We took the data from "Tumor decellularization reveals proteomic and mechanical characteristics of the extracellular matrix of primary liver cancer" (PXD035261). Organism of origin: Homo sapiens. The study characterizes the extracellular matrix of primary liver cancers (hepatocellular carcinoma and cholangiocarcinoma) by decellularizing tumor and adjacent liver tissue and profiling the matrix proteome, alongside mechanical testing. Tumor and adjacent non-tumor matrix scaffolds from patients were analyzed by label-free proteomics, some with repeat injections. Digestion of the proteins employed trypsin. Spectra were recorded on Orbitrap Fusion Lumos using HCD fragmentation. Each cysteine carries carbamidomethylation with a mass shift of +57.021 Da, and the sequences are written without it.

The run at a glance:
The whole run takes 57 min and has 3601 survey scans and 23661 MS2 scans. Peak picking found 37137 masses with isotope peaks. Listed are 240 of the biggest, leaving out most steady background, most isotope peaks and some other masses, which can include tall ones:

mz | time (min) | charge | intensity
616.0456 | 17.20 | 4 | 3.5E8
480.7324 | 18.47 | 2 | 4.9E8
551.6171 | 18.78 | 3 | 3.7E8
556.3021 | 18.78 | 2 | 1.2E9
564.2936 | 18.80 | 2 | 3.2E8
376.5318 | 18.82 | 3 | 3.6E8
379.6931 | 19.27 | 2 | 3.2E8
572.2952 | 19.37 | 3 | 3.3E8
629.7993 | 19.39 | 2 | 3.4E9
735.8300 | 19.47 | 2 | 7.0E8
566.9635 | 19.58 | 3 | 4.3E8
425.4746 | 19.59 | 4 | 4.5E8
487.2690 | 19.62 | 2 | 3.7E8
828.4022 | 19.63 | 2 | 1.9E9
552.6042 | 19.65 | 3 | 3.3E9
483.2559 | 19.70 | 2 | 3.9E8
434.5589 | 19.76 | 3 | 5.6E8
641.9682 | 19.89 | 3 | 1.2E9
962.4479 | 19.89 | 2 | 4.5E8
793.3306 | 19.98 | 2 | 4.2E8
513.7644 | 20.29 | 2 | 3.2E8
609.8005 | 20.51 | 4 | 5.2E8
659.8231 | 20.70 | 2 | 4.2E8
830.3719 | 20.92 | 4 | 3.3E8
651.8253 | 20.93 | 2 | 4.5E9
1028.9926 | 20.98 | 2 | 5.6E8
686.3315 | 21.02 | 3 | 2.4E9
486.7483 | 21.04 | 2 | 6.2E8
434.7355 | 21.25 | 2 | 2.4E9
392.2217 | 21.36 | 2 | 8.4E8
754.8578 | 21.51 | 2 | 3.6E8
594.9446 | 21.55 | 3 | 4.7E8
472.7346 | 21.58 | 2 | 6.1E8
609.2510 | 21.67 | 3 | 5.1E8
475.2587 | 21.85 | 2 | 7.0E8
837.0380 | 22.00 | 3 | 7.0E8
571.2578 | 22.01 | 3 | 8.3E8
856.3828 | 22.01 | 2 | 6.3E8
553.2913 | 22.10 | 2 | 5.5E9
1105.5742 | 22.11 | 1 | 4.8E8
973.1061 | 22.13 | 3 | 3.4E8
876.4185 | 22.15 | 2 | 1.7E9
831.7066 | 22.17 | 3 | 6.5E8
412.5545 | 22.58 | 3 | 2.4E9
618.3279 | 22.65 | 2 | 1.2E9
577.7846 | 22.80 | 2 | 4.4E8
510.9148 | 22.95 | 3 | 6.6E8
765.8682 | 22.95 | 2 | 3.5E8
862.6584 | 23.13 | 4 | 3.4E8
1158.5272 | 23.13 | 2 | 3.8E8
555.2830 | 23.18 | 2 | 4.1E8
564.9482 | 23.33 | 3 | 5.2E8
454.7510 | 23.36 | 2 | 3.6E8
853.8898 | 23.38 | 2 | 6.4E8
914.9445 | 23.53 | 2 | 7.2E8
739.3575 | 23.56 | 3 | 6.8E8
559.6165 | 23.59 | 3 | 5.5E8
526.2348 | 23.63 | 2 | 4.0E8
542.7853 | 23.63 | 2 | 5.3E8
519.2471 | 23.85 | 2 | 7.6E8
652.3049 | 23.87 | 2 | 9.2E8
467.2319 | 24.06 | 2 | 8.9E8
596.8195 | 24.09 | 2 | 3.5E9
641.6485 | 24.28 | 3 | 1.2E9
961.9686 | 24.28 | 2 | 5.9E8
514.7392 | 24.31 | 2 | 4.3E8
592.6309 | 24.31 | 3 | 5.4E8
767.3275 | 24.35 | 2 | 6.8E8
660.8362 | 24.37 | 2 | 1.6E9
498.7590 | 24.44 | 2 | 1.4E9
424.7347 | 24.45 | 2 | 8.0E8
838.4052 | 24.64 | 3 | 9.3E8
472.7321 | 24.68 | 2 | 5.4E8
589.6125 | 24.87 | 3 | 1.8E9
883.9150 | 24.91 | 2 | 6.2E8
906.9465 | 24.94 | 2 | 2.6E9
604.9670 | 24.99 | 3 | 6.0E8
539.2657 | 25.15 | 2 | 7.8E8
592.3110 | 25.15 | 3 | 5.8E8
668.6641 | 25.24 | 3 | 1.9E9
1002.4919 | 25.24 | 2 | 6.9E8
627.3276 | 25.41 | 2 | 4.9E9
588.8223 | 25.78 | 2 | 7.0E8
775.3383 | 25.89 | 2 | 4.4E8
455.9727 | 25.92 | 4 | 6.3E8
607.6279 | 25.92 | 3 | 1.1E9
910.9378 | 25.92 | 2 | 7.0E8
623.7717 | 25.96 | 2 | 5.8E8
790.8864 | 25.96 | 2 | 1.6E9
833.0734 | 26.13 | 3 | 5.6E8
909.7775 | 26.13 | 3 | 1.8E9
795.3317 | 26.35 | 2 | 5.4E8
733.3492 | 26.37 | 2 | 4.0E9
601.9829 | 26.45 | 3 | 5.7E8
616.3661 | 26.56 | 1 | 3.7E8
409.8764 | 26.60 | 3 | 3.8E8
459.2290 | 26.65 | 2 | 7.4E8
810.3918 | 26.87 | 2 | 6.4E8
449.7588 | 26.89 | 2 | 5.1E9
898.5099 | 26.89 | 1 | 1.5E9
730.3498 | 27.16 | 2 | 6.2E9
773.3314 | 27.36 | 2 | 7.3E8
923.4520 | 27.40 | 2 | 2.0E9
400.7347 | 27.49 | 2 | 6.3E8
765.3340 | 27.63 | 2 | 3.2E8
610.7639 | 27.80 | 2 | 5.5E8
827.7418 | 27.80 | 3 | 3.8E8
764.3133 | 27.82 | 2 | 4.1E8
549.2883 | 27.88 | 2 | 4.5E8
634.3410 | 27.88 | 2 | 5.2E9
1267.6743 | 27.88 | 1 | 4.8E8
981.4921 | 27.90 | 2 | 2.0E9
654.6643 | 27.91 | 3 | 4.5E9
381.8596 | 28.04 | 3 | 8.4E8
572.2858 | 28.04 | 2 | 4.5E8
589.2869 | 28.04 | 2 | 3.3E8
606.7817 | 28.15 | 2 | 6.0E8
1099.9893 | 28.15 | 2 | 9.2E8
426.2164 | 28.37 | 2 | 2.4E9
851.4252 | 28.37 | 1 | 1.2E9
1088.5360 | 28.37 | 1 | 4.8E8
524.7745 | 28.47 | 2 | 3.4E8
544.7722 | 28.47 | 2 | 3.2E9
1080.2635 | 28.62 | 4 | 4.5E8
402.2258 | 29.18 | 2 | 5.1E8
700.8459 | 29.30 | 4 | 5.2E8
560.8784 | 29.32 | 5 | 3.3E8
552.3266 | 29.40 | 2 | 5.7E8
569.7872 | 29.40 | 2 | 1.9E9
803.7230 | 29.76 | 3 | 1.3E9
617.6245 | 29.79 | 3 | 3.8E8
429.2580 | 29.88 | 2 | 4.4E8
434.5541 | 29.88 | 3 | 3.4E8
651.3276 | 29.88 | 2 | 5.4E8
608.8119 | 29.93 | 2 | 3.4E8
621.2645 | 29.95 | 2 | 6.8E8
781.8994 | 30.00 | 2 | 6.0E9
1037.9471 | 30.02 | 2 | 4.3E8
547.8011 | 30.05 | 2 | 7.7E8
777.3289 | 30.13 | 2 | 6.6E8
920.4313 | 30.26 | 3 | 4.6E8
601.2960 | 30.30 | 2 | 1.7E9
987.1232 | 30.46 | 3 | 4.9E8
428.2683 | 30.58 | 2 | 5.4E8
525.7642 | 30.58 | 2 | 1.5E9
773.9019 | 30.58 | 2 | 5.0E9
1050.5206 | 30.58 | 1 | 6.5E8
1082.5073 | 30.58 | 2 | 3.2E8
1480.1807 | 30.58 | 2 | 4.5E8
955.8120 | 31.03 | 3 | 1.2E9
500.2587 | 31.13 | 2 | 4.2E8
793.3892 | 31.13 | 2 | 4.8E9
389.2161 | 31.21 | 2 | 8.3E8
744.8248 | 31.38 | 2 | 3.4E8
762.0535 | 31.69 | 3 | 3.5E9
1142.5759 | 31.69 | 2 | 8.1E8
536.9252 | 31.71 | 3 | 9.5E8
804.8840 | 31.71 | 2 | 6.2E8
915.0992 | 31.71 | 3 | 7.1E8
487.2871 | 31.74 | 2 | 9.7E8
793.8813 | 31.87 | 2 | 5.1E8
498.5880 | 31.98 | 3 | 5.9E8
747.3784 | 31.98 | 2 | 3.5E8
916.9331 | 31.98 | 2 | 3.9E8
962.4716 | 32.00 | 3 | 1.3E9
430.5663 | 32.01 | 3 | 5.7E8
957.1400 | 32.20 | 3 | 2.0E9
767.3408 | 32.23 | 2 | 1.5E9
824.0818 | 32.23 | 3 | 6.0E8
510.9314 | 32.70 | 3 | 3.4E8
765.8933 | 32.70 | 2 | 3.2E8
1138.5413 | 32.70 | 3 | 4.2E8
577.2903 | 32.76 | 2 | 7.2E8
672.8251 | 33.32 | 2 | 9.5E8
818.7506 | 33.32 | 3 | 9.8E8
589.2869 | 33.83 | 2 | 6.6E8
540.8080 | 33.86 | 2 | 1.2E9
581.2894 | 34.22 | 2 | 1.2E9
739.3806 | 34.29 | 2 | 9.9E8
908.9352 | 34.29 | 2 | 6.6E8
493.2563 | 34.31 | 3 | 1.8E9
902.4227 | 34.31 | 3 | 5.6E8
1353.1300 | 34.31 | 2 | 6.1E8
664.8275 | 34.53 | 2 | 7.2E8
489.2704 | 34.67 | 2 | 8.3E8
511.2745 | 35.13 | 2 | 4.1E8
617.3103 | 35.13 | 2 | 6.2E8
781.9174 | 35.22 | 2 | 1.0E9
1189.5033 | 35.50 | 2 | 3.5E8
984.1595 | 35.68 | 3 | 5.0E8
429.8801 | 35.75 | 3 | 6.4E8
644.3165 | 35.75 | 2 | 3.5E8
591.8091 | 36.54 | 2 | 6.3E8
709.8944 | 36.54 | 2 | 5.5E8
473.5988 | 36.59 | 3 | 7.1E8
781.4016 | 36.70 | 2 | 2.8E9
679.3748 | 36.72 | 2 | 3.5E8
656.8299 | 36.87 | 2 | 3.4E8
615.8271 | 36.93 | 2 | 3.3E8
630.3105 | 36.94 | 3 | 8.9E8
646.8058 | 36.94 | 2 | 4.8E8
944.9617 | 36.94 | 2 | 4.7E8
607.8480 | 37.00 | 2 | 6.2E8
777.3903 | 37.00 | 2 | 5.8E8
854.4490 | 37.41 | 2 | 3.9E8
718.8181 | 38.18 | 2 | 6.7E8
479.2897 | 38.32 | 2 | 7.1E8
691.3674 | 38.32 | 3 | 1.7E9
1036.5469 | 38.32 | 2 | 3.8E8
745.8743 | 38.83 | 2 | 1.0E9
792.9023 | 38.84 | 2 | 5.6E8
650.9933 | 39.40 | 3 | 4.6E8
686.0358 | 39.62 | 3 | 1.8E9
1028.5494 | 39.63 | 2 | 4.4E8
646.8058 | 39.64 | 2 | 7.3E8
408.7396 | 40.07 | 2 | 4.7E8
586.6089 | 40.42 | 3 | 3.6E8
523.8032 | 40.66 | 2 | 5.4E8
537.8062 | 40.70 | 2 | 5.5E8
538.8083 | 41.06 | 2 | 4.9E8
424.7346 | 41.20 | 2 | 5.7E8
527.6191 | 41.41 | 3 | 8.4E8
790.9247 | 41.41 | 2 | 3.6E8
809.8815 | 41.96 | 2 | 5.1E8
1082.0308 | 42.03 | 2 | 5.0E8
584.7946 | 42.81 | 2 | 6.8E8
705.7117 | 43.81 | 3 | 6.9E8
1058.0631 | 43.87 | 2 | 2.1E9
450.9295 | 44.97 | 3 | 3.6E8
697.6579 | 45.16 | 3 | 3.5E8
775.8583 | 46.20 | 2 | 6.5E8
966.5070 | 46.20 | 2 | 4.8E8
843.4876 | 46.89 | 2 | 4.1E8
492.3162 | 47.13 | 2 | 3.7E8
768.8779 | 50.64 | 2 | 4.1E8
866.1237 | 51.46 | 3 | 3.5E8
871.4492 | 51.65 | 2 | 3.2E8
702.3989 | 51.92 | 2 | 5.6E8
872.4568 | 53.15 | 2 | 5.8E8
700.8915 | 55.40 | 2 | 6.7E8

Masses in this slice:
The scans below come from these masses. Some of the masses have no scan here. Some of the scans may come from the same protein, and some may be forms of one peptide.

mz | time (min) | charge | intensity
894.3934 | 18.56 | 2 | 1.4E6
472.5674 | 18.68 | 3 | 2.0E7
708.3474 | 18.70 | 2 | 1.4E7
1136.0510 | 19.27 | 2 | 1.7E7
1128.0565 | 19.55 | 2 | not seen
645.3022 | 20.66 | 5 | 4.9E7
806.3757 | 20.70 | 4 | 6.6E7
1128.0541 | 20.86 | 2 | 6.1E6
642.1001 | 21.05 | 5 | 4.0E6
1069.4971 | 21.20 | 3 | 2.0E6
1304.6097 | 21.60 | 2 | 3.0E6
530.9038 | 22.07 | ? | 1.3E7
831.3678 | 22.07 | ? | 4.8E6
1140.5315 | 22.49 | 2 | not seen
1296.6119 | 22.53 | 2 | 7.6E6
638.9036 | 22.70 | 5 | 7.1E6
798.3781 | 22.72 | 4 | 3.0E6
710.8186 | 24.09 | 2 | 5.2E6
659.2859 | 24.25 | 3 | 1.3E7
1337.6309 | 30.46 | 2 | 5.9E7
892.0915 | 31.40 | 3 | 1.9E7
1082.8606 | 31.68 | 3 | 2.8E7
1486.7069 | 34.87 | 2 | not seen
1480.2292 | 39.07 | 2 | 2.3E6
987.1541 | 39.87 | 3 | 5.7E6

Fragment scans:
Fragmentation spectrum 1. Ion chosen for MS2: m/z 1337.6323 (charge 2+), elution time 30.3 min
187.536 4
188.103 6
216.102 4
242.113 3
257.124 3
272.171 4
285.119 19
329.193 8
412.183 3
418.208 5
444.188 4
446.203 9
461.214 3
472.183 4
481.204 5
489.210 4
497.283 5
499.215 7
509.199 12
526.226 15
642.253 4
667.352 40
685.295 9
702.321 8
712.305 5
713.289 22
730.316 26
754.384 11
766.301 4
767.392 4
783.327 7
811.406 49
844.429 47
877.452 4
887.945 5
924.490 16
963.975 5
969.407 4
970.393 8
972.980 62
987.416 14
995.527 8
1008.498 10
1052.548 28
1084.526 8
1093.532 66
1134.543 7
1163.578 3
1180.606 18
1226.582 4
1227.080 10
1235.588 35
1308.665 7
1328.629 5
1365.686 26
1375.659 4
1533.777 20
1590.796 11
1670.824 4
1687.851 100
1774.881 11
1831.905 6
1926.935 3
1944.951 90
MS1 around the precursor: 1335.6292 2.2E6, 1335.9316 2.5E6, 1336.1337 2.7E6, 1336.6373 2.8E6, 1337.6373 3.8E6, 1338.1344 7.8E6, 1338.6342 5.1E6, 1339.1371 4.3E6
Sequence: GFP(ox)GNP(ox)GAP(ox)GSPGPAGQQGAIGSP(ox)GPAGPR - 70%; or none of these - 30%
What each peak is: 1687.851 y19, 1944.951 y22, 1093.532 y25^2, 972.980 y22^2, 811.406 y9, 844.429 y19^2, 667.352 y7, 1235.588 y28^2, 1052.548 y12, 1365.686 y15, 730.316 b8, 713.289 b8-NH3, 1533.777 y17, 285.119 int. P(ox)GN, 1180.606 y13, 924.490 y10, 526.226 int. P(ox)GNP(ox)GA, 987.416 b11, 1590.796 y18, 754.384 y8, 1774.881 y20, 1227.080 y28-NH3^2, 1008.498 y23^2, 995.527 y11, 329.193 y3, 702.321 a8, 970.393 b11-NH3, 1084.526 y25-H2O^2, 1308.665 y14, 499.215 int. P(ox)GAP(ox)GS, 1831.905 y21, 963.975 y22-H2O^2, 887.945 y20^2, 1328.629 p-H2O^2, 712.305 b8-H2O, 497.283 y5, 472.183 b5-NH3, 1226.582 y28-H2O^2, 642.253 b7-NH3, 969.407 b11-H2O, 767.392 y17^2, 272.171 y2, 489.210 b5, 1670.824 y19-NH3, 1926.935 y22-H2O, 1163.578 y13-NH3, 242.113 int. P(ox)GA, 461.214 a5, 257.124 int. QQ, 412.183 int. P(ox)GAP(ox)G

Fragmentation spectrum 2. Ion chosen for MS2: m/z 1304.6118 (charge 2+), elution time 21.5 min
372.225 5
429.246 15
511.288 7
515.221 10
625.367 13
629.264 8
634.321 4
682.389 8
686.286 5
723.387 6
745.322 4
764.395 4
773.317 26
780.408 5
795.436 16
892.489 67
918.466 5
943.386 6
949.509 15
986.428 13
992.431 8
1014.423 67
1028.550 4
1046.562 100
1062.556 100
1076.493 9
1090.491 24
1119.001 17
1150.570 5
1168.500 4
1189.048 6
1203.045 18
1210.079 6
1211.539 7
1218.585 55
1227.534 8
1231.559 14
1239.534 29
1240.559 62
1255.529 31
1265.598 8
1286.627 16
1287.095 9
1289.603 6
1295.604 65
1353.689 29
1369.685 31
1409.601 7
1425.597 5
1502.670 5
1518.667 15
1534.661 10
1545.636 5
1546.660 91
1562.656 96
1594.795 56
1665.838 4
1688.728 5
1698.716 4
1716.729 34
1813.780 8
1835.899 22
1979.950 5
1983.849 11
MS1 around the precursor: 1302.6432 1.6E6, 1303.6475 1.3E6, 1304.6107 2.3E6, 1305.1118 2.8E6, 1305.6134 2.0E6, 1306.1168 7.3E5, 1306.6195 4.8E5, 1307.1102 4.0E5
Sequence: GDRGENGSP(ox)GAP(ox)GAP(ox)GHPGPP(ox)GPVGPAGK - 50%; or GDRGENGSP(ox)GAPGAP(ox)GHP(ox)GPP(ox)GPVGPAGK - 15%; or none of these - 35%
Too few site-determining ions to place the modification firmly.
What each peak is under the best match: 1046.562 y12, 1562.656 b17, 1014.423 b11, 892.489 y10, 1295.604 p-H2O^2, 1594.795 y18, 1218.585 y27^2, 1716.729 b19, 1255.529 b14, 1353.689 y15, 773.317 b8, 1090.491 b24^2, 1835.899 y21, 1203.045 b27^2, 1119.001 b25^2, 795.436 y9, 429.246 y5, 949.509 y11, 1231.559 b28^2, 986.428 a11, 625.367 y7, 1983.849 b22, 1534.661 a17, 515.221 b5, 1227.534 a14, 992.431 b22^2, 1813.780 b20, 629.264 b6, 682.389 y8, 511.288 y6-NH3, 1210.079 y27-NH3^2, 943.386 b10, 1688.728 a19, 372.225 y4, 686.286 b7, 1979.950 y23, 1545.636 b17-NH3, 1425.597 b16, 745.322 a8, 1698.716 b19-H2O, 1665.838 y19

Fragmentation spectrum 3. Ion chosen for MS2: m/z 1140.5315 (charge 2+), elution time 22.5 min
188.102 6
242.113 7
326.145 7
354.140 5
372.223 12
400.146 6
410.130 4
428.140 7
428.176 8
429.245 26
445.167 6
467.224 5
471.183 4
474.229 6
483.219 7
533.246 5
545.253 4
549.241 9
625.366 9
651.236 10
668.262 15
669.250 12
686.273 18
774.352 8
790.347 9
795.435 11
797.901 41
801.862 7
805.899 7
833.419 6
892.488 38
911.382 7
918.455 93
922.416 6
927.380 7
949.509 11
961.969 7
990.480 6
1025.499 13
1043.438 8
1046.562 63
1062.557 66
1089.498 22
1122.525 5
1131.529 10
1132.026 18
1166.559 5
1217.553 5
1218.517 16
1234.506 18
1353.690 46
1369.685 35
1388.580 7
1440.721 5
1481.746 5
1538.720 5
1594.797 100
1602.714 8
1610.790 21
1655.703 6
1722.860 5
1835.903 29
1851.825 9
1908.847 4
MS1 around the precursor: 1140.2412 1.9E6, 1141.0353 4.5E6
Sequence: GENGSP(ox)GAP(ox)GAP(ox)GHPGPP(ox)GPVGPAGK - 35%; or GENGSP(ox)GAP(ox)GAPGHP(ox)GPP(ox)GPVGPAGK - 20%; or GENGSP(ox)GAPGAP(ox)GHP(ox)GPP(ox)GPVGPAGK - 20%; or none of these - 25%
Too few site-determining ions to place the modification firmly.
What each peak is under the best match: 1594.797 y18, 918.455 y21^2, 1046.562 y12, 1353.690 y15, 797.901 y18^2, 892.488 y10, 1835.903 y21, 429.245 y5, 686.273 b8, 1132.026 p-NH3^2, 1234.506 b14, 668.262 b8-H2O, 669.250 b8-NH3, 372.223 y4, 949.509 y11, 795.435 y9, 1131.529 p-H2O^2, 549.241 int. P(ox)GAP(ox)GH, 1851.825 b21, 625.366 y7, 1388.580 b16, 927.380 b11, 483.219 int. P(ox)GAP(ox)GA, 961.969 y22^2, 428.140 b5-NH3, 242.113 int. P(ox)GA, 1655.703 b19, 990.480 y23^2, 445.167 b5, 833.419 y19^2, 1722.860 y20, 1481.746 y17, 1908.847 b22

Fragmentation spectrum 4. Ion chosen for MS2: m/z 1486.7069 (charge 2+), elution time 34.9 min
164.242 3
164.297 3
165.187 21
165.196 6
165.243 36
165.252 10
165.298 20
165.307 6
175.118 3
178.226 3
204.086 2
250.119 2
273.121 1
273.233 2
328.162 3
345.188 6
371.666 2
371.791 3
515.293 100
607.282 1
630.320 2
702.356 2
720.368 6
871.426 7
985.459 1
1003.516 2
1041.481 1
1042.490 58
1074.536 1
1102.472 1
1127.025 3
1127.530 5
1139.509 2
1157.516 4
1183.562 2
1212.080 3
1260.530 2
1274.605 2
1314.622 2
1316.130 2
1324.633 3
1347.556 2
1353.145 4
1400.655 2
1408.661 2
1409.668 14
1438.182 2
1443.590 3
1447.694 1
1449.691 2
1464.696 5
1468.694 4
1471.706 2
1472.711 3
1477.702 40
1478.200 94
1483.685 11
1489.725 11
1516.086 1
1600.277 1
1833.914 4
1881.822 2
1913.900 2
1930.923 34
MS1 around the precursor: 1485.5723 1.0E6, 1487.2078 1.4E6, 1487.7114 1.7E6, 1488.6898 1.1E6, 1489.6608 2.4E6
Sequence: GPP(ox)GPQGLP(ox)GLAGTAGEP(ox)GRDGNPGSDGLP(ox)GR - 40%; or none of these - 60%
What each peak is: 515.293 y5, 1478.200 p-NH3^2, 1042.490 y11, 1477.702 p-H2O^2, 1930.923 b21, 1409.668 y30^2, 1489.725 b17, 1483.685 y15, 871.426 y9, 345.188 y3, 720.368 b8, 1127.530 y24^2 isotope, 1353.145 y29^2, 1157.516 y12, 328.162 y3-NH3, 175.118 y1, 1212.080 y26^2, 1472.711 b17-NH3, 1127.025 y24^2, 1324.633 y28^2, 630.320 y6, 1139.509 y12-H2O, 1449.691 y31-NH3^2, 702.356 b8-H2O, 1003.516 b11, 250.119 b3-H2O, 1314.622 b29^2, 1913.900 b21-NH3, 1471.706 b17-H2O, 1316.130 y28-NH3^2, 1183.562 y25^2, 1400.655 y30-H2O^2, 1881.822 y20-NH3, 607.282 b7, 985.459 y10

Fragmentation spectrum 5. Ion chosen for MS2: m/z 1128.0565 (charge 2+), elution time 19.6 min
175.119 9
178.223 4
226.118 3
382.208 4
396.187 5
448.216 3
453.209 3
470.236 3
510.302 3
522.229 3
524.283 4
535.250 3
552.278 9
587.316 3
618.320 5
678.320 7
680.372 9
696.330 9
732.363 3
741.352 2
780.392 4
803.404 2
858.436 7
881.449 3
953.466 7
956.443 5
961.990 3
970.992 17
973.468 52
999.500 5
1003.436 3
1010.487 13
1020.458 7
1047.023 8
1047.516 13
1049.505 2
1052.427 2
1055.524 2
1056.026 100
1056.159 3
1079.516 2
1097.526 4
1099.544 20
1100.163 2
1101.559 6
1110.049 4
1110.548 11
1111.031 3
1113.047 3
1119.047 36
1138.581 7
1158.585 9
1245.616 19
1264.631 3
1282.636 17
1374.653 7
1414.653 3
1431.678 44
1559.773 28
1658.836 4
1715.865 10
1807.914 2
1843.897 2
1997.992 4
Sequence: GSP(ox)GPQGVKGESGKP(ox)GANGLSGER - 75%; or none of these - 25%
What each peak is: 1056.026 y22^2, 973.468 y10, 1431.678 y15, 1119.047 p-H2O^2, 1559.773 y16, 1099.544 y23^2, 1245.616 y13, 970.992 y20^2, 1282.636 b14, 1047.516 y22-NH3^2, 1010.487 b11, 1715.865 y18, 552.278 int. P(ox)GPQGV, 1158.585 y12, 696.330 b8, 175.119 y1, 1047.023 y22-H2O^2, 1374.653 y14, 858.436 y18^2, 678.320 b8-H2O, 1101.559 y11, 396.187 int. P(ox)GPQ, 618.320 y6, 999.500 y21^2, 956.443 y10-NH3, 1997.992 y21, 1658.836 y17, 1097.526 b12, 780.392 y16^2, 382.208 int. PQGV, 510.302 int. PQGVK, 448.216 y4, 881.449 b10, 1264.631 b14-H2O, 522.229 b6-H2O, 961.990 y20-H2O^2, 732.363 y7, 453.209 int. P(ox)GPQG, 1414.653 y15-NH3, 226.118 int. PQ, 803.404 y8, 1079.516 b12-H2O

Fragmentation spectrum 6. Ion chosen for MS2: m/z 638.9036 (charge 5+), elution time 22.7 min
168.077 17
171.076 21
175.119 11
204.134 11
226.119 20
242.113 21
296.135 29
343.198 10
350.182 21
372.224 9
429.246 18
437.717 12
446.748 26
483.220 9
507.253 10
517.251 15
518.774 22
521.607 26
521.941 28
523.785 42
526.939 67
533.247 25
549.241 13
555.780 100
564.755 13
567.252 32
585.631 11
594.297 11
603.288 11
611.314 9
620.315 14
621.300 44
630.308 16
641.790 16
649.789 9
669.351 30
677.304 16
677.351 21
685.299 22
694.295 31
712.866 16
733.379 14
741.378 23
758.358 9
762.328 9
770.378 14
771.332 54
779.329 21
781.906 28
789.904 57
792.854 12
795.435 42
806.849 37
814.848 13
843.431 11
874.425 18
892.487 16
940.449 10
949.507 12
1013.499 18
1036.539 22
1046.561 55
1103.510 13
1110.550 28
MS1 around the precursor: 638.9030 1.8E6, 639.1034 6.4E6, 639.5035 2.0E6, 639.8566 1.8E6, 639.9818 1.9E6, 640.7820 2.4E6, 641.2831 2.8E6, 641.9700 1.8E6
Sequence: DGSP(ox)GGKGDRGENGSPGAPGAP(ox)GHPGPP(ox)GPVGPAGK - 20%; or DGSP(ox)GGKGDRGENGSPGAP(ox)GAPGHPGPP(ox)GPVGPAGK - 10%; or none of these - 70%
Too few site-determining ions to place the modification firmly.
What each peak is under the best match: 526.939 y18^3, 789.904 y18^2, 1046.561 y12, 771.332 b17^2, 795.435 y9, 523.785 y12^2, 806.849 b18^2, 694.295 b15^2, 446.748 y10^2, 533.247 int. PGAP(ox)GH, 741.378 y17^2, 677.351 y15^2, 242.113 int. GSP, 226.119 int. PGA, 429.246 y5, 892.487 y10, 712.866 y16^2, 949.507 y11, 204.134 y2, 762.328 b17-H2O^2, 372.224 y4

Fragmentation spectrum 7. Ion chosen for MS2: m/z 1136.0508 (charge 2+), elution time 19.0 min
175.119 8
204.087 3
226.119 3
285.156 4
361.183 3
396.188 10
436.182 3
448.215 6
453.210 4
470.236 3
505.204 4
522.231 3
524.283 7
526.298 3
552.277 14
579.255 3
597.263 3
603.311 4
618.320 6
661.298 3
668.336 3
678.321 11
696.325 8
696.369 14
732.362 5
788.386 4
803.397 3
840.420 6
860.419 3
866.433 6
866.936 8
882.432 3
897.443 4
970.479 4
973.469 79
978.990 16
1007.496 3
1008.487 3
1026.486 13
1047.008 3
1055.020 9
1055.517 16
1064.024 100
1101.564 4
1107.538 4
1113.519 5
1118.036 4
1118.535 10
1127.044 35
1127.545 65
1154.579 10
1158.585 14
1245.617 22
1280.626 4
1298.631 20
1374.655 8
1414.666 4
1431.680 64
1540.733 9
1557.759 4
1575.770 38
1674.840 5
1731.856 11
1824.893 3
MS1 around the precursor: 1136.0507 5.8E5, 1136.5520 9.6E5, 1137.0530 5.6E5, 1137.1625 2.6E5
Sequence: no reliable match

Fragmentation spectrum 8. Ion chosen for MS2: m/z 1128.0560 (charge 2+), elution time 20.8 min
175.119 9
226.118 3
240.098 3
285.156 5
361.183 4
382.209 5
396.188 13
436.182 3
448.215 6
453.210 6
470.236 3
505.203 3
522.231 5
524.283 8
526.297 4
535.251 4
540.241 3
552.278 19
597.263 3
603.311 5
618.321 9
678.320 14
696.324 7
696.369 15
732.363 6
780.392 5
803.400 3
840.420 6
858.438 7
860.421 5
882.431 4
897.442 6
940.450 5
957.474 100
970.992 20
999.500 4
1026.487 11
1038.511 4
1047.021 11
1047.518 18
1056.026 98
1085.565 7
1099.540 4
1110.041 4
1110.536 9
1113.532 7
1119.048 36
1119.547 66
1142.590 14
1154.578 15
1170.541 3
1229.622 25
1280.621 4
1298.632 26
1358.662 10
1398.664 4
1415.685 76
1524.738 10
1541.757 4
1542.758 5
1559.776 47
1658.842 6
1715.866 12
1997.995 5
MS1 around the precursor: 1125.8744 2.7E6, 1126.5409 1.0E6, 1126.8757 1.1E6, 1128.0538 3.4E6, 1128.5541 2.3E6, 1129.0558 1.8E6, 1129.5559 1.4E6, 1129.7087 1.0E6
Sequence: no peptide assigned

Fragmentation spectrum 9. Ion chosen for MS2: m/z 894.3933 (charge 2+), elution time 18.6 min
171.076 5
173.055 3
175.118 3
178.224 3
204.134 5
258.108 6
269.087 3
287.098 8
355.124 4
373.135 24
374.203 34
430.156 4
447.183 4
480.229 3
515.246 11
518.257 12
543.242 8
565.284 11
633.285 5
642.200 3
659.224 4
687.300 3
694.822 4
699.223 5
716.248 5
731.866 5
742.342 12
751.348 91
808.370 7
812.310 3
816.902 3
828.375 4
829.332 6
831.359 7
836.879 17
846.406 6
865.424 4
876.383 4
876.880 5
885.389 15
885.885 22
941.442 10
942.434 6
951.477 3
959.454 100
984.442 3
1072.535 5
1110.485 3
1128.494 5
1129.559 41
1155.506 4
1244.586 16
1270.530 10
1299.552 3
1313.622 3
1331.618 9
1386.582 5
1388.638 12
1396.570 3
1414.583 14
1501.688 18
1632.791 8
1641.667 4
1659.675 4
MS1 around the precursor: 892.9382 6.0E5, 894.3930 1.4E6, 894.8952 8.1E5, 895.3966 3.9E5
Sequence: DGNP(ox)GSDGLP(ox)GRDGSP(ox)GGK - 75%; or none of these - 25%
What each peak is: 959.454 y10, 751.348 y16^2, 1129.559 y12, 374.203 y4, 373.135 int. P(ox)GSD, 885.885 p-NH3^2, 1501.688 y16, 836.879 y18^2, 1244.586 y13, 885.389 p-H2O^2, 1414.583 b15, 742.342 y16-H2O^2, 518.257 y6, 1388.638 y15, 565.284 y12^2, 941.442 y10-H2O, 1270.530 b13, 1331.618 y14, 543.242 int. P(ox)GSDGL, 287.098 b3, 808.370 y17^2, 846.406 y9, 258.108 int. P(ox)GS, 829.332 b9, 942.434 y10-NH3, 1072.535 y11, 171.076 int. P(ox)G, 716.248 b8, 204.134 y2, 1386.582 a15, 699.223 b8-NH3, 633.285 y7, 1155.506 b12, 694.822 y15^2, 659.224 b7, 430.156 int. P(ox)GSDG, 1641.667 b18, 812.310 b9-NH3, 480.229 y10^2, 269.087 b3-H2O, 1396.570 b15-H2O, 173.055 b2, 642.200 b7-NH3

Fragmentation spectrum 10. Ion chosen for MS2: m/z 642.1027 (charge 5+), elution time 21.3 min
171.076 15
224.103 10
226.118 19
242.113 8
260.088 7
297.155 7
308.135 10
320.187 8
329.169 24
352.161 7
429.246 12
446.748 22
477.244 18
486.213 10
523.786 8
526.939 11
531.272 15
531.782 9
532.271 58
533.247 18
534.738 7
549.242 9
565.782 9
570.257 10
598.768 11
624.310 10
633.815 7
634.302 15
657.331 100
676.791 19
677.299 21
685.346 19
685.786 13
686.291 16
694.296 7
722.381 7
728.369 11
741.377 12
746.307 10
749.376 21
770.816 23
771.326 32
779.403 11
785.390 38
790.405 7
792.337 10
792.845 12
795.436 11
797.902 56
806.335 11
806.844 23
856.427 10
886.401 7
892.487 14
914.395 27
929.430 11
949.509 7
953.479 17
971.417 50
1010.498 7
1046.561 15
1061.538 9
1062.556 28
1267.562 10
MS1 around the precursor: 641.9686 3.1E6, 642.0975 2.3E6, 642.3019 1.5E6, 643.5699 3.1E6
Sequence: DGSP(ox)GGKGDRGENGSPGAPGAP(ox)GHP(ox)GPP(ox)GPVGPAGK - 15%; or DGSPGGKGDRGENGSP(ox)GAPGAP(ox)GHP(ox)GPP(ox)GPVGPAGK - 15%; or none of these - 70%
Too few site-determining ions to place the modification firmly.
What each peak is under the best match: 532.271 y18^3, 797.902 y18^2, 771.326 b17^2, 1062.556 y12, 806.844 b18^2, 446.748 y10^2, 749.376 y17^2, 685.346 y15^2, 226.118 int. PGA, 533.247 int. PGAP(ox)GH, 686.291 b15-NH3^2 isotope, 892.487 y10, 685.786 b15-NH3^2, 429.246 y5, 795.436 y9, 224.103 int. GSP-H2O, 308.135 int. P(ox)GH, 531.782 y12^2, 242.113 int. GSP, 297.155 int. APGA, 949.509 y11, 260.088 b3, 694.296 b15^2

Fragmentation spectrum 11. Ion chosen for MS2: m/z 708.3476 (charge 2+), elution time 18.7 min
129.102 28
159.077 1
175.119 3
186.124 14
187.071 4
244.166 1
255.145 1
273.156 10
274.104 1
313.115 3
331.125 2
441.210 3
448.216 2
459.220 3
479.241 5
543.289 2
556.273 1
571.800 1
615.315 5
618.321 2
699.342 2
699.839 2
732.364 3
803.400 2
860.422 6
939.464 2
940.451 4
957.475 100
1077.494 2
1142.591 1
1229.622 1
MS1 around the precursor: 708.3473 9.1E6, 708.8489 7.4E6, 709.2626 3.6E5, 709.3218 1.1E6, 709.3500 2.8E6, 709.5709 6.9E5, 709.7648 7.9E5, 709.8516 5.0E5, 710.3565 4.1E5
Sequence: GESGKPGANGLSGER - 99%
What each peak is: 957.475 y10, 186.124 int. GK, 273.156 int. SGK, 860.422 y9, 479.241 y10^2, 615.315 y13^2, 940.451 y10-NH3, 187.071 b2, 441.210 b5-H2O, 732.364 y7, 313.115 b4-H2O, 175.119 y1, 459.220 b5, 543.289 y11^2, 699.839 p-NH3^2, 699.342 p-H2O^2, 939.464 y10-H2O, 618.321 y6, 803.400 y8, 448.216 y4, 331.125 b4, 1229.622 y13, 255.145 int. SGK-H2O, 159.077 a2, 274.104 b3, 1142.591 y12, 556.273 b6, 571.800 y12^2

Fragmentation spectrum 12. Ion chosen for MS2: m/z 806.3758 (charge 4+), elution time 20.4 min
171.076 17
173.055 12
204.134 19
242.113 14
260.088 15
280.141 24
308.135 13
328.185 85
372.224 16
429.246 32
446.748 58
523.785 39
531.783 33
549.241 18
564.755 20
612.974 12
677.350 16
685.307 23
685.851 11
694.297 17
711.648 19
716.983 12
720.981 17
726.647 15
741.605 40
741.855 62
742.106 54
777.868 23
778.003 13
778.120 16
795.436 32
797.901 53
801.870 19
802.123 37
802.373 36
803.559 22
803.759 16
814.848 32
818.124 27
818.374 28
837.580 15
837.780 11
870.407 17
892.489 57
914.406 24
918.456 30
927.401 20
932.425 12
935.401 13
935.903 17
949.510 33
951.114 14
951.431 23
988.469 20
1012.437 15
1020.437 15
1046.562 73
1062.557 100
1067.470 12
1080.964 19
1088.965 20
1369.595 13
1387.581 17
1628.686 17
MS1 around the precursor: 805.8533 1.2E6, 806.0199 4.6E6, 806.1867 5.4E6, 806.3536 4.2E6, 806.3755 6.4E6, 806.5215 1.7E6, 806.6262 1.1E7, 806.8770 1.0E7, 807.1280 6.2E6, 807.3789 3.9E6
Sequence: DGSP(ox)GGKGDRGENGSP(ox)GAP(ox)GAP(ox)GHPGPP(ox)GPVGPAGK - 25%; or DGSP(ox)GGKGDRGENGSP(ox)GAP(ox)GAPGHP(ox)GPP(ox)GPVGPAGK - 10%; or none of these - 65%
Too few site-determining ions to place the modification firmly.
What each peak is under the best match: 1046.562 y12, 741.855 y33^4 isotope, 446.748 y10^2, 892.489 y10, 742.106 y33^4 2nd isotope, 797.901 y18^2, 741.605 y33^4, 523.785 y12^2, 802.123 p-NH3^4, 802.373 p-NH3^4 isotope, 949.510 y11, 814.848 b18^2, 429.246 y5, 795.436 y9, 918.456 y21^2, 988.469 y33^3, 1088.965 b24^2, 801.870 p-H2O^4, 204.134 y2, 549.241 int. P(ox)GAP(ox)GH, 171.076 int. P(ox)G, 694.297 b15^2, 935.903 b21^2 isotope, 1387.581 b15, 1628.686 b18, 677.350 y15^2, 372.224 y4, 260.088 b3, 1020.437 b23^2, 242.113 int. P(ox)GA, 935.401 b21^2, 308.135 int. P(ox)GH, 173.055 b2

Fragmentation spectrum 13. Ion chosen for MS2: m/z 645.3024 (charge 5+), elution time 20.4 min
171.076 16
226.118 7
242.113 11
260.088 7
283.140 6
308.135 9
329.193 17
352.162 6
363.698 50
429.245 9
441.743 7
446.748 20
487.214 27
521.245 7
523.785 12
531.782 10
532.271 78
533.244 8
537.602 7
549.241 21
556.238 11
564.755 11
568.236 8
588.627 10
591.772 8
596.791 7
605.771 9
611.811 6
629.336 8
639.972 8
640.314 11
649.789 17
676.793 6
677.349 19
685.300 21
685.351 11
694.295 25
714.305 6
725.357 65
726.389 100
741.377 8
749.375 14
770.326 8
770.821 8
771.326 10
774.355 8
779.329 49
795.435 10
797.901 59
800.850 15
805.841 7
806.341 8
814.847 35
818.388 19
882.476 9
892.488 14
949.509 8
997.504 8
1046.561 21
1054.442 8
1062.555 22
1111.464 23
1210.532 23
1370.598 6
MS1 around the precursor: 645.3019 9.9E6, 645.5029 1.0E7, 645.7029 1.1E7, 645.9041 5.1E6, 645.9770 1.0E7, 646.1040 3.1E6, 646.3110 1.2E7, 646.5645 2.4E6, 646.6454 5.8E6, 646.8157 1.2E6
Sequence: no peptide assigned

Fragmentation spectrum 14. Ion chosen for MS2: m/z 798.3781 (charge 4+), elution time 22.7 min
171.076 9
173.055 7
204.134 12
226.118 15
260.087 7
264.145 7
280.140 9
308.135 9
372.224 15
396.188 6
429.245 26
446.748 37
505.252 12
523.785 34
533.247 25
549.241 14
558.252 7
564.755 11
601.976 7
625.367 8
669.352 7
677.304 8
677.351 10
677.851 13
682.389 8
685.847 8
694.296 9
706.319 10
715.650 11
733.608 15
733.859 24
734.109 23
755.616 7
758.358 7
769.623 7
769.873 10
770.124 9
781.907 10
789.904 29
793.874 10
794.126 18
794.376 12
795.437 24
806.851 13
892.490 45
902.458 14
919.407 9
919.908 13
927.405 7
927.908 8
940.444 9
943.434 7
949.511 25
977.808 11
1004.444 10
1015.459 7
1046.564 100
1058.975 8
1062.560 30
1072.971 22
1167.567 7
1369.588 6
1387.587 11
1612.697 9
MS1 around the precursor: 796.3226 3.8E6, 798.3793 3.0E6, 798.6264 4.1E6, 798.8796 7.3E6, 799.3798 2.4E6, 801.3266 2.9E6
Sequence: DGSP(ox)GGKGDRGENGSPGAP(ox)GAPGHPGPP(ox)GPVGPAGK - 35%; or DGSP(ox)GGKGDRGENGSPGAPGAP(ox)GHPGPP(ox)GPVGPAGK - 30%; or none of these - 35%
Too few site-determining ions to place the modification firmly.
What each peak is under the best match: 1046.564 y12, 892.490 y10, 446.748 y10^2, 523.785 y12^2, 789.904 y18^2, 429.245 y5, 533.247 int. P(ox)GAPGH, 949.511 y11, 795.437 y9, 733.859 y33^4 isotope, 734.109 y33^4 2nd isotope, 1072.971 b24^2, 794.126 p-NH3^4, 733.608 y33^4, 372.224 y4, 226.118 int. PGA, 902.458 y21^2, 806.851 b18^2, 794.376 p-NH3^4 isotope, 204.134 y2, 715.650 b24^3, 1387.587 b15, 977.808 y33^3, 793.874 p-H2O^4, 1004.444 b23^2, 769.873 y35^4 isotope, 694.296 b15^2, 171.076 int. P(ox)G, 770.124 y35^4 2nd isotope, 1612.697 b18, 927.908 b21^2 isotope, 682.389 y8, 625.367 y7, 669.352 y15^2, 601.976 y21^3, 260.087 b3, 173.055 b2, 927.405 b21^2, 769.623 y35^4, 1015.459 b35^3, 396.188 int. PGAP(ox)G

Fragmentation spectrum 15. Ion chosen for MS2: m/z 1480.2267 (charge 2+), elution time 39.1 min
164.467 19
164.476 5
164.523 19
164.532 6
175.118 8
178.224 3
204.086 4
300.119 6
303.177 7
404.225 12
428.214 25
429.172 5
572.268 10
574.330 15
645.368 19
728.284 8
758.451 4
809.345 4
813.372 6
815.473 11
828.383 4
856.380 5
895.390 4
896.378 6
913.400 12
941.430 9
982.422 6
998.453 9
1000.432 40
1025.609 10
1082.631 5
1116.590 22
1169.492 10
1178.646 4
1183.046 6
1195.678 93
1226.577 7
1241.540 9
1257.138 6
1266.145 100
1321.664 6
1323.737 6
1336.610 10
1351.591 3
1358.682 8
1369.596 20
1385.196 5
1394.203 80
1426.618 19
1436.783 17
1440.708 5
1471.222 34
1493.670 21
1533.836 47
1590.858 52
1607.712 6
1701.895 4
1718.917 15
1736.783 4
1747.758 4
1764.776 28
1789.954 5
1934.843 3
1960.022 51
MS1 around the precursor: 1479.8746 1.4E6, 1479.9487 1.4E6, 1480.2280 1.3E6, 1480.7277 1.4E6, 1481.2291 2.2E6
Sequence: GDAGQP(ox)GEKGSP(ox)GAQGPP(ox)GAP(ox)GPLGIAGITGAR - 70%; or none of these - 30%
What each peak is: 1266.145 y28^2, 1195.678 y13, 1394.203 y31^2, 1590.858 y18, 1960.022 y22, 1533.836 y17, 1000.432 b11, 1471.222 p-H2O^2, 1764.776 b20, 428.214 int. P(ox)GEK, 1116.590 y25^2, 1369.596 b15, 645.368 y7, 1426.618 b16, 1436.783 y16, 1718.917 y19, 574.330 y6, 913.400 b10, 404.225 y4, 815.473 y9, 1025.609 y11, 572.268 int. P(ox)GEKGS, 1241.540 b14, 728.284 b8, 1358.682 y30^2, 175.118 y1, 303.177 y3, 982.422 b11-H2O, 300.119 int. P(ox)GE, 1257.138 y28-H2O^2, 1321.664 y29-NH3^2, 896.378 b10-NH3, 1323.737 y15, 1082.631 y12, 1385.196 y31-H2O^2, 856.380 b9, 429.172 b5, 1789.954 y20, 895.390 b10-H2O, 1701.895 y19-NH3, 828.383 a9, 758.451 y8, 1747.758 b20-NH3, 1736.783 a20, 1178.646 y13-NH3, 1351.591 b15-H2O, 1934.843 b22

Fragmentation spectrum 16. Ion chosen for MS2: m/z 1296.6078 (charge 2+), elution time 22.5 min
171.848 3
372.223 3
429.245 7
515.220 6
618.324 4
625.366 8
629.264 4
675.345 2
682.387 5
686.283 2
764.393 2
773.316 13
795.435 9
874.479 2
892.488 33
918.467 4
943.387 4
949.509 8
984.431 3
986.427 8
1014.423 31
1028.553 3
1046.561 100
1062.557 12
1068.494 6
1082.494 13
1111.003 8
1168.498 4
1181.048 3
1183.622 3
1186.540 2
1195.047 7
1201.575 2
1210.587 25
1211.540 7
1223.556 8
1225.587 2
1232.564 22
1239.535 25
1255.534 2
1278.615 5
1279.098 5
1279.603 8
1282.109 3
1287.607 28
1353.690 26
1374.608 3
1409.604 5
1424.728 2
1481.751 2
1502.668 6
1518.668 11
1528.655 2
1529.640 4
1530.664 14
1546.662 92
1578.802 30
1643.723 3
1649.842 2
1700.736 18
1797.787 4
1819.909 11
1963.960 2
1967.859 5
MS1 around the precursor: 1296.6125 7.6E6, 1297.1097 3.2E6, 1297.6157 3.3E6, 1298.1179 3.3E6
Sequence: GDRGENGSP(ox)GAPGAP(ox)GHPGPP(ox)GPVGPAGK - 75%; or none of these - 25%
What each peak is: 1046.561 y12, 1546.662 b17, 892.488 y10, 1014.423 b11, 1578.802 y18, 1287.607 p-H2O^2, 1353.690 y15, 1239.535 b14, 1210.587 y27^2, 1700.736 b19, 773.316 b8, 1082.494 b24^2, 1518.668 a17, 1819.909 y21, 795.435 y9, 1111.003 b25^2, 986.427 a11, 949.509 y11, 625.366 y7, 1223.556 b28^2, 1195.047 b27^2, 429.245 y5, 1211.540 a14, 515.220 b5, 682.387 y8, 1409.604 b16, 1967.859 b22, 1529.640 b17-NH3, 943.387 b10, 1168.498 b13, 1797.787 b20, 629.264 b6, 984.431 b22^2, 372.223 y4, 1643.723 b18, 1183.622 y13, 1424.728 y16, 1186.540 b27-NH3^2, 1481.751 y17, 1963.960 y23, 686.283 b7, 1528.655 b17-H2O, 1649.842 y19, 1201.575 y27-H2O^2

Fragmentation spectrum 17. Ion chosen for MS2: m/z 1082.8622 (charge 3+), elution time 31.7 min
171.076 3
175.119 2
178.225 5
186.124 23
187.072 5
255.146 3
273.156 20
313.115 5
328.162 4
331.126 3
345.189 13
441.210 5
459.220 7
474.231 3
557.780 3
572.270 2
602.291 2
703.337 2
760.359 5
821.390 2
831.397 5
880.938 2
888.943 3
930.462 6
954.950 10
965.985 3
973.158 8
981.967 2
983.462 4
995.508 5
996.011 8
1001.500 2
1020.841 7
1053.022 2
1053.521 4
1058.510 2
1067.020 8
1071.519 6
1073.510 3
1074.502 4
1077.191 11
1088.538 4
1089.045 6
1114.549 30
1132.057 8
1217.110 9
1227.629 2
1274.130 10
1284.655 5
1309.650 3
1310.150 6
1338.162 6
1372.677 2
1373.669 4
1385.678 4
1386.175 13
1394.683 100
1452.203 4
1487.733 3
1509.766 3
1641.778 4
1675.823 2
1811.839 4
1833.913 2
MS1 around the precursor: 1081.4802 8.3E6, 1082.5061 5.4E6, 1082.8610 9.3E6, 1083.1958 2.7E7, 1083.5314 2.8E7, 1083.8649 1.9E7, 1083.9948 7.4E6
Relative to scan 11, the neutral mass is about 1830.88 Da heavier. The peaks in common include that scan's b2, b4, b5 and y1. Shifted by that mass, divided by the ion's charge: that scan's y10^2 to 1394.683 (y30^2 here).
Sequence: GESGKP(ox)GANGLSGERGPP(ox)GPQGLP(ox)GLAGTAGEP(ox)GR - 70%; or none of these - 30%
What each peak is: 1394.683 y30^2, 1114.549 y12, 186.124 int. GK, 273.156 int. SGK, 345.189 y3, 1386.175 y30-NH3^2, 1077.191 p-NH3^3, 1274.130 y27^2, 1217.110 y26^2, 1132.057 y24^2, 996.011 y21^2 isotope, 1067.020 b23^2, 1020.841 y33^3, 459.220 b5, 1089.045 y23^2 isotope, 1310.150 y28^2 isotope, 1338.162 y29^2, 187.072 b2, 313.115 b4-H2O, 441.210 b5-H2O, 760.359 y8, 831.397 y9, 995.508 y21^2, 1284.655 y14, 1385.678 y30-H2O^2, 1088.538 y23^2, 328.162 y3-NH3, 888.943 y19^2, 171.076 int. P(ox)G, 1309.650 y28^2, 255.146 int. SGK-H2O, 557.780 y12^2, 474.231 y4, 1509.766 y16, 331.126 b4, 1001.500 y11, 602.291 y6, 703.337 y7, 572.270 b6, 1058.510 b23-NH3^2, 175.119 y1, 1227.629 y13, 981.967 b21^2, 1833.913 y20

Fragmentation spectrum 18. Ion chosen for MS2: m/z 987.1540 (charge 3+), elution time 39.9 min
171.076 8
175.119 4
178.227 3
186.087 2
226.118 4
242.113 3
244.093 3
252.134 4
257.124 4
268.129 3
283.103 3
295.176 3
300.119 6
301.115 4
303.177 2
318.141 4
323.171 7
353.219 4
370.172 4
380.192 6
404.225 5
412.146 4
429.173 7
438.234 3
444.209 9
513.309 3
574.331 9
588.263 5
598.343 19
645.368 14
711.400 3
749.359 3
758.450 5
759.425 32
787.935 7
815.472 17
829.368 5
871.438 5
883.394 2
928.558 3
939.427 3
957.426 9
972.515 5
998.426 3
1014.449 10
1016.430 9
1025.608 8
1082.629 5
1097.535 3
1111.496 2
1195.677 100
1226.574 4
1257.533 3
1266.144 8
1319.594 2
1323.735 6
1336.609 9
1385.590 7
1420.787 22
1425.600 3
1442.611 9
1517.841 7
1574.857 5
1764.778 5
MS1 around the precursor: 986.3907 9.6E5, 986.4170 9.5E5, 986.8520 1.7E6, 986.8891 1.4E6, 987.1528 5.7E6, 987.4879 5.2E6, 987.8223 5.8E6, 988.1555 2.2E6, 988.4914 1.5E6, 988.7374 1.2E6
Sequence: unidentified

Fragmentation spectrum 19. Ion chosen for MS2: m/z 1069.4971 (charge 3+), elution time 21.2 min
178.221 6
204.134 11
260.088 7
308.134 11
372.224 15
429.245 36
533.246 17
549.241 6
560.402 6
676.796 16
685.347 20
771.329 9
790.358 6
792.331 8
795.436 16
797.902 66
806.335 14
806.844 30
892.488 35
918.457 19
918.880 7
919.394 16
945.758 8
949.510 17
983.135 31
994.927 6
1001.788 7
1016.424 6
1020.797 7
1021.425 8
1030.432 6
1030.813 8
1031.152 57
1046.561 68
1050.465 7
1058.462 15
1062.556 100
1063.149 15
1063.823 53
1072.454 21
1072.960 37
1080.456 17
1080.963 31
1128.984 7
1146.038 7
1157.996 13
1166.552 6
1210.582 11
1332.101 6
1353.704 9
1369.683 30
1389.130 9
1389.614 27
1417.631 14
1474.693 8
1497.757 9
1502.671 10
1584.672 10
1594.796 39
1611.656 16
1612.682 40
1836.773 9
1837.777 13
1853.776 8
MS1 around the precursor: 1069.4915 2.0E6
Sequence: DGSPGGKGDRGENGSP(ox)GAPGAP(ox)GHP(ox)GPP(ox)GPVGPAGK - 30%; or DGSP(ox)GGKGDRGENGSPGAPGAP(ox)GHP(ox)GPP(ox)GPVGPAGK - 5%; or none of these - 65%
Too few site-determining ions to place the modification firmly.
What each peak is under the best match: 1062.556 y12, 797.902 y18^2, 1031.152 y35^3, 1063.823 p-NH3^3, 1612.682 b18, 1594.796 y18, 1072.960 b24^2, 429.245 y5, 892.488 y10, 983.135 y33^3, 1369.683 y15, 806.844 b18^2, 1389.614 b31^2, 685.347 y15^2, 918.457 y21^2, 533.246 int. PGAP(ox)GH, 949.510 y11, 795.436 y9, 372.224 y4, 1157.996 b26^2, 204.134 y2, 308.134 int. P(ox)GH, 1497.757 y17, 771.329 b9, 260.088 b3

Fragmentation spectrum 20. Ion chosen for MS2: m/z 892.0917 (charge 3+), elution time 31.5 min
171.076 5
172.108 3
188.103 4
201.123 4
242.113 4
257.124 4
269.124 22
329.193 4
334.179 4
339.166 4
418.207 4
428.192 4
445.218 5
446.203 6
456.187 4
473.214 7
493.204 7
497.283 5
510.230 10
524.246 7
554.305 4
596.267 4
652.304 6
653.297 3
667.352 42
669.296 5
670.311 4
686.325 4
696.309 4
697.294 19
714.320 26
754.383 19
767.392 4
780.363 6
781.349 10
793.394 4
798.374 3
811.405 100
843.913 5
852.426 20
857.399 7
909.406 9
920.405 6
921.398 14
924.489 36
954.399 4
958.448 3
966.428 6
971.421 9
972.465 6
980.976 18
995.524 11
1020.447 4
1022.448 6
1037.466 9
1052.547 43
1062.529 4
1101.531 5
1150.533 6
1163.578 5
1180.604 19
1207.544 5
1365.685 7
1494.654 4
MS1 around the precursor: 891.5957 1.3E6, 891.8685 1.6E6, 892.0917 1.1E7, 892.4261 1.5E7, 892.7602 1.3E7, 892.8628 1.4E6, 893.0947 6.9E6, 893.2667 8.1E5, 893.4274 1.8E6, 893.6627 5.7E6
Sequence: GFPGNP(ox)GAP(ox)GSP(ox)GPAGQQGAIGSP(ox)GPAGPR - 70%; or none of these - 30%
What each peak is: 811.405 y9, 1052.547 y12, 667.352 y7, 924.489 y10, 714.320 b8, 269.124 int. PGN, 852.426 y19^2, 697.294 b8-NH3, 754.383 y8, 1180.604 y13, 980.976 y22^2, 995.524 y11, 510.230 int. PGNP(ox)GA, 971.421 b11, 1365.685 y15, 473.214 b5, 524.246 int. P(ox)GPAGQ, 972.465 y22-NH3^2, 843.913 y19-NH3^2, 445.218 a5, 1163.578 y13-NH3, 171.076 int. P(ox)G, 497.283 y5, 1101.531 y25^2, 767.392 y17^2, 456.187 b5-NH3, 329.193 y3, 339.166 int. P(ox)GPA, 954.399 b11-NH3, 554.305 y6, 257.124 int. QQ, 334.179 y7^2, 793.394 y9-H2O, 242.113 int. P(ox)GA, 1494.654 b17, 696.309 b8-H2O, 686.325 a8

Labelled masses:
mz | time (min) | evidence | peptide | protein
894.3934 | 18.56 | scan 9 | DGNP(ox)GSDGLP(ox)GRDGSP(ox)GGK (uncertain) | COL3A1, if the peptide is right
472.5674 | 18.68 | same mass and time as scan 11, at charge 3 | GESGKPGANGLSGER | COL3A1
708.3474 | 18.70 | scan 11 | GESGKPGANGLSGER | COL3A1
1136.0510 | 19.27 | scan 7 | no label | -
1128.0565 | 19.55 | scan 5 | GSP(ox)GPQGVKGESGKP(ox)GANGLSGER (uncertain) | COL3A1, if the peptide is right
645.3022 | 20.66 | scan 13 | no label | -
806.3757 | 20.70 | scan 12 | DGSP(ox)GGKGDRGENGSP(ox)GAP(ox)GAP(ox)GHPGPP(ox)GPVGPAGK (only a guess) | COL3A1, if the peptide is right
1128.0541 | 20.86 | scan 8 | no label | -
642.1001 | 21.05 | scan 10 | DGSP(ox)GGKGDRGENGSPGAPGAP(ox)GHP(ox)GPP(ox)GPVGPAGK (only a guess) | COL3A1, if the peptide is right
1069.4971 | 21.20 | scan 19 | DGSPGGKGDRGENGSP(ox)GAPGAP(ox)GHP(ox)GPP(ox)GPVGPAGK (only a guess) | COL3A1, if the peptide is right
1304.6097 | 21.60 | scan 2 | GDRGENGSP(ox)GAP(ox)GAP(ox)GHPGPP(ox)GPVGPAGK (uncertain) | COL3A1, if the peptide is right
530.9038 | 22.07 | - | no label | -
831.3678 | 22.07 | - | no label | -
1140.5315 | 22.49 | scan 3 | GENGSP(ox)GAP(ox)GAP(ox)GHPGPP(ox)GPVGPAGK (only a guess) | COL3A1, if the peptide is right
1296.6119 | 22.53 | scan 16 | GDRGENGSP(ox)GAPGAP(ox)GHPGPP(ox)GPVGPAGK (uncertain) | COL3A1, if the peptide is right
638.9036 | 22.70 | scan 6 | DGSP(ox)GGKGDRGENGSPGAPGAP(ox)GHPGPP(ox)GPVGPAGK (only a guess) | COL3A1, if the peptide is right
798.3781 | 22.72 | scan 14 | DGSP(ox)GGKGDRGENGSPGAP(ox)GAPGHPGPP(ox)GPVGPAGK (only a guess) | COL3A1, if the peptide is right
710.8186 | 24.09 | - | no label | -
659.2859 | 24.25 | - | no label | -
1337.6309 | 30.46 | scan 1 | GFP(ox)GNP(ox)GAP(ox)GSPGPAGQQGAIGSP(ox)GPAGPR (uncertain) | COL3A1, if the peptide is right
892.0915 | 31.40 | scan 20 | GFPGNP(ox)GAP(ox)GSP(ox)GPAGQQGAIGSP(ox)GPAGPR (uncertain) | COL3A1, if the peptide is right
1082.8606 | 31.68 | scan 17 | GESGKP(ox)GANGLSGERGPP(ox)GPQGLP(ox)GLAGTAGEP(ox)GR (uncertain) | COL3A1, if the peptide is right
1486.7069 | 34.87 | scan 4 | GPP(ox)GPQGLP(ox)GLAGTAGEP(ox)GRDGNPGSDGLP(ox)GR (only a guess) | COL3A1, if the peptide is right
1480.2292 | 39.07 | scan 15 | GDAGQP(ox)GEKGSP(ox)GAQGPP(ox)GAP(ox)GPLGIAGITGAR (uncertain) | COL3A1, if the peptide is right
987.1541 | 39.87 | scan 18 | no label | -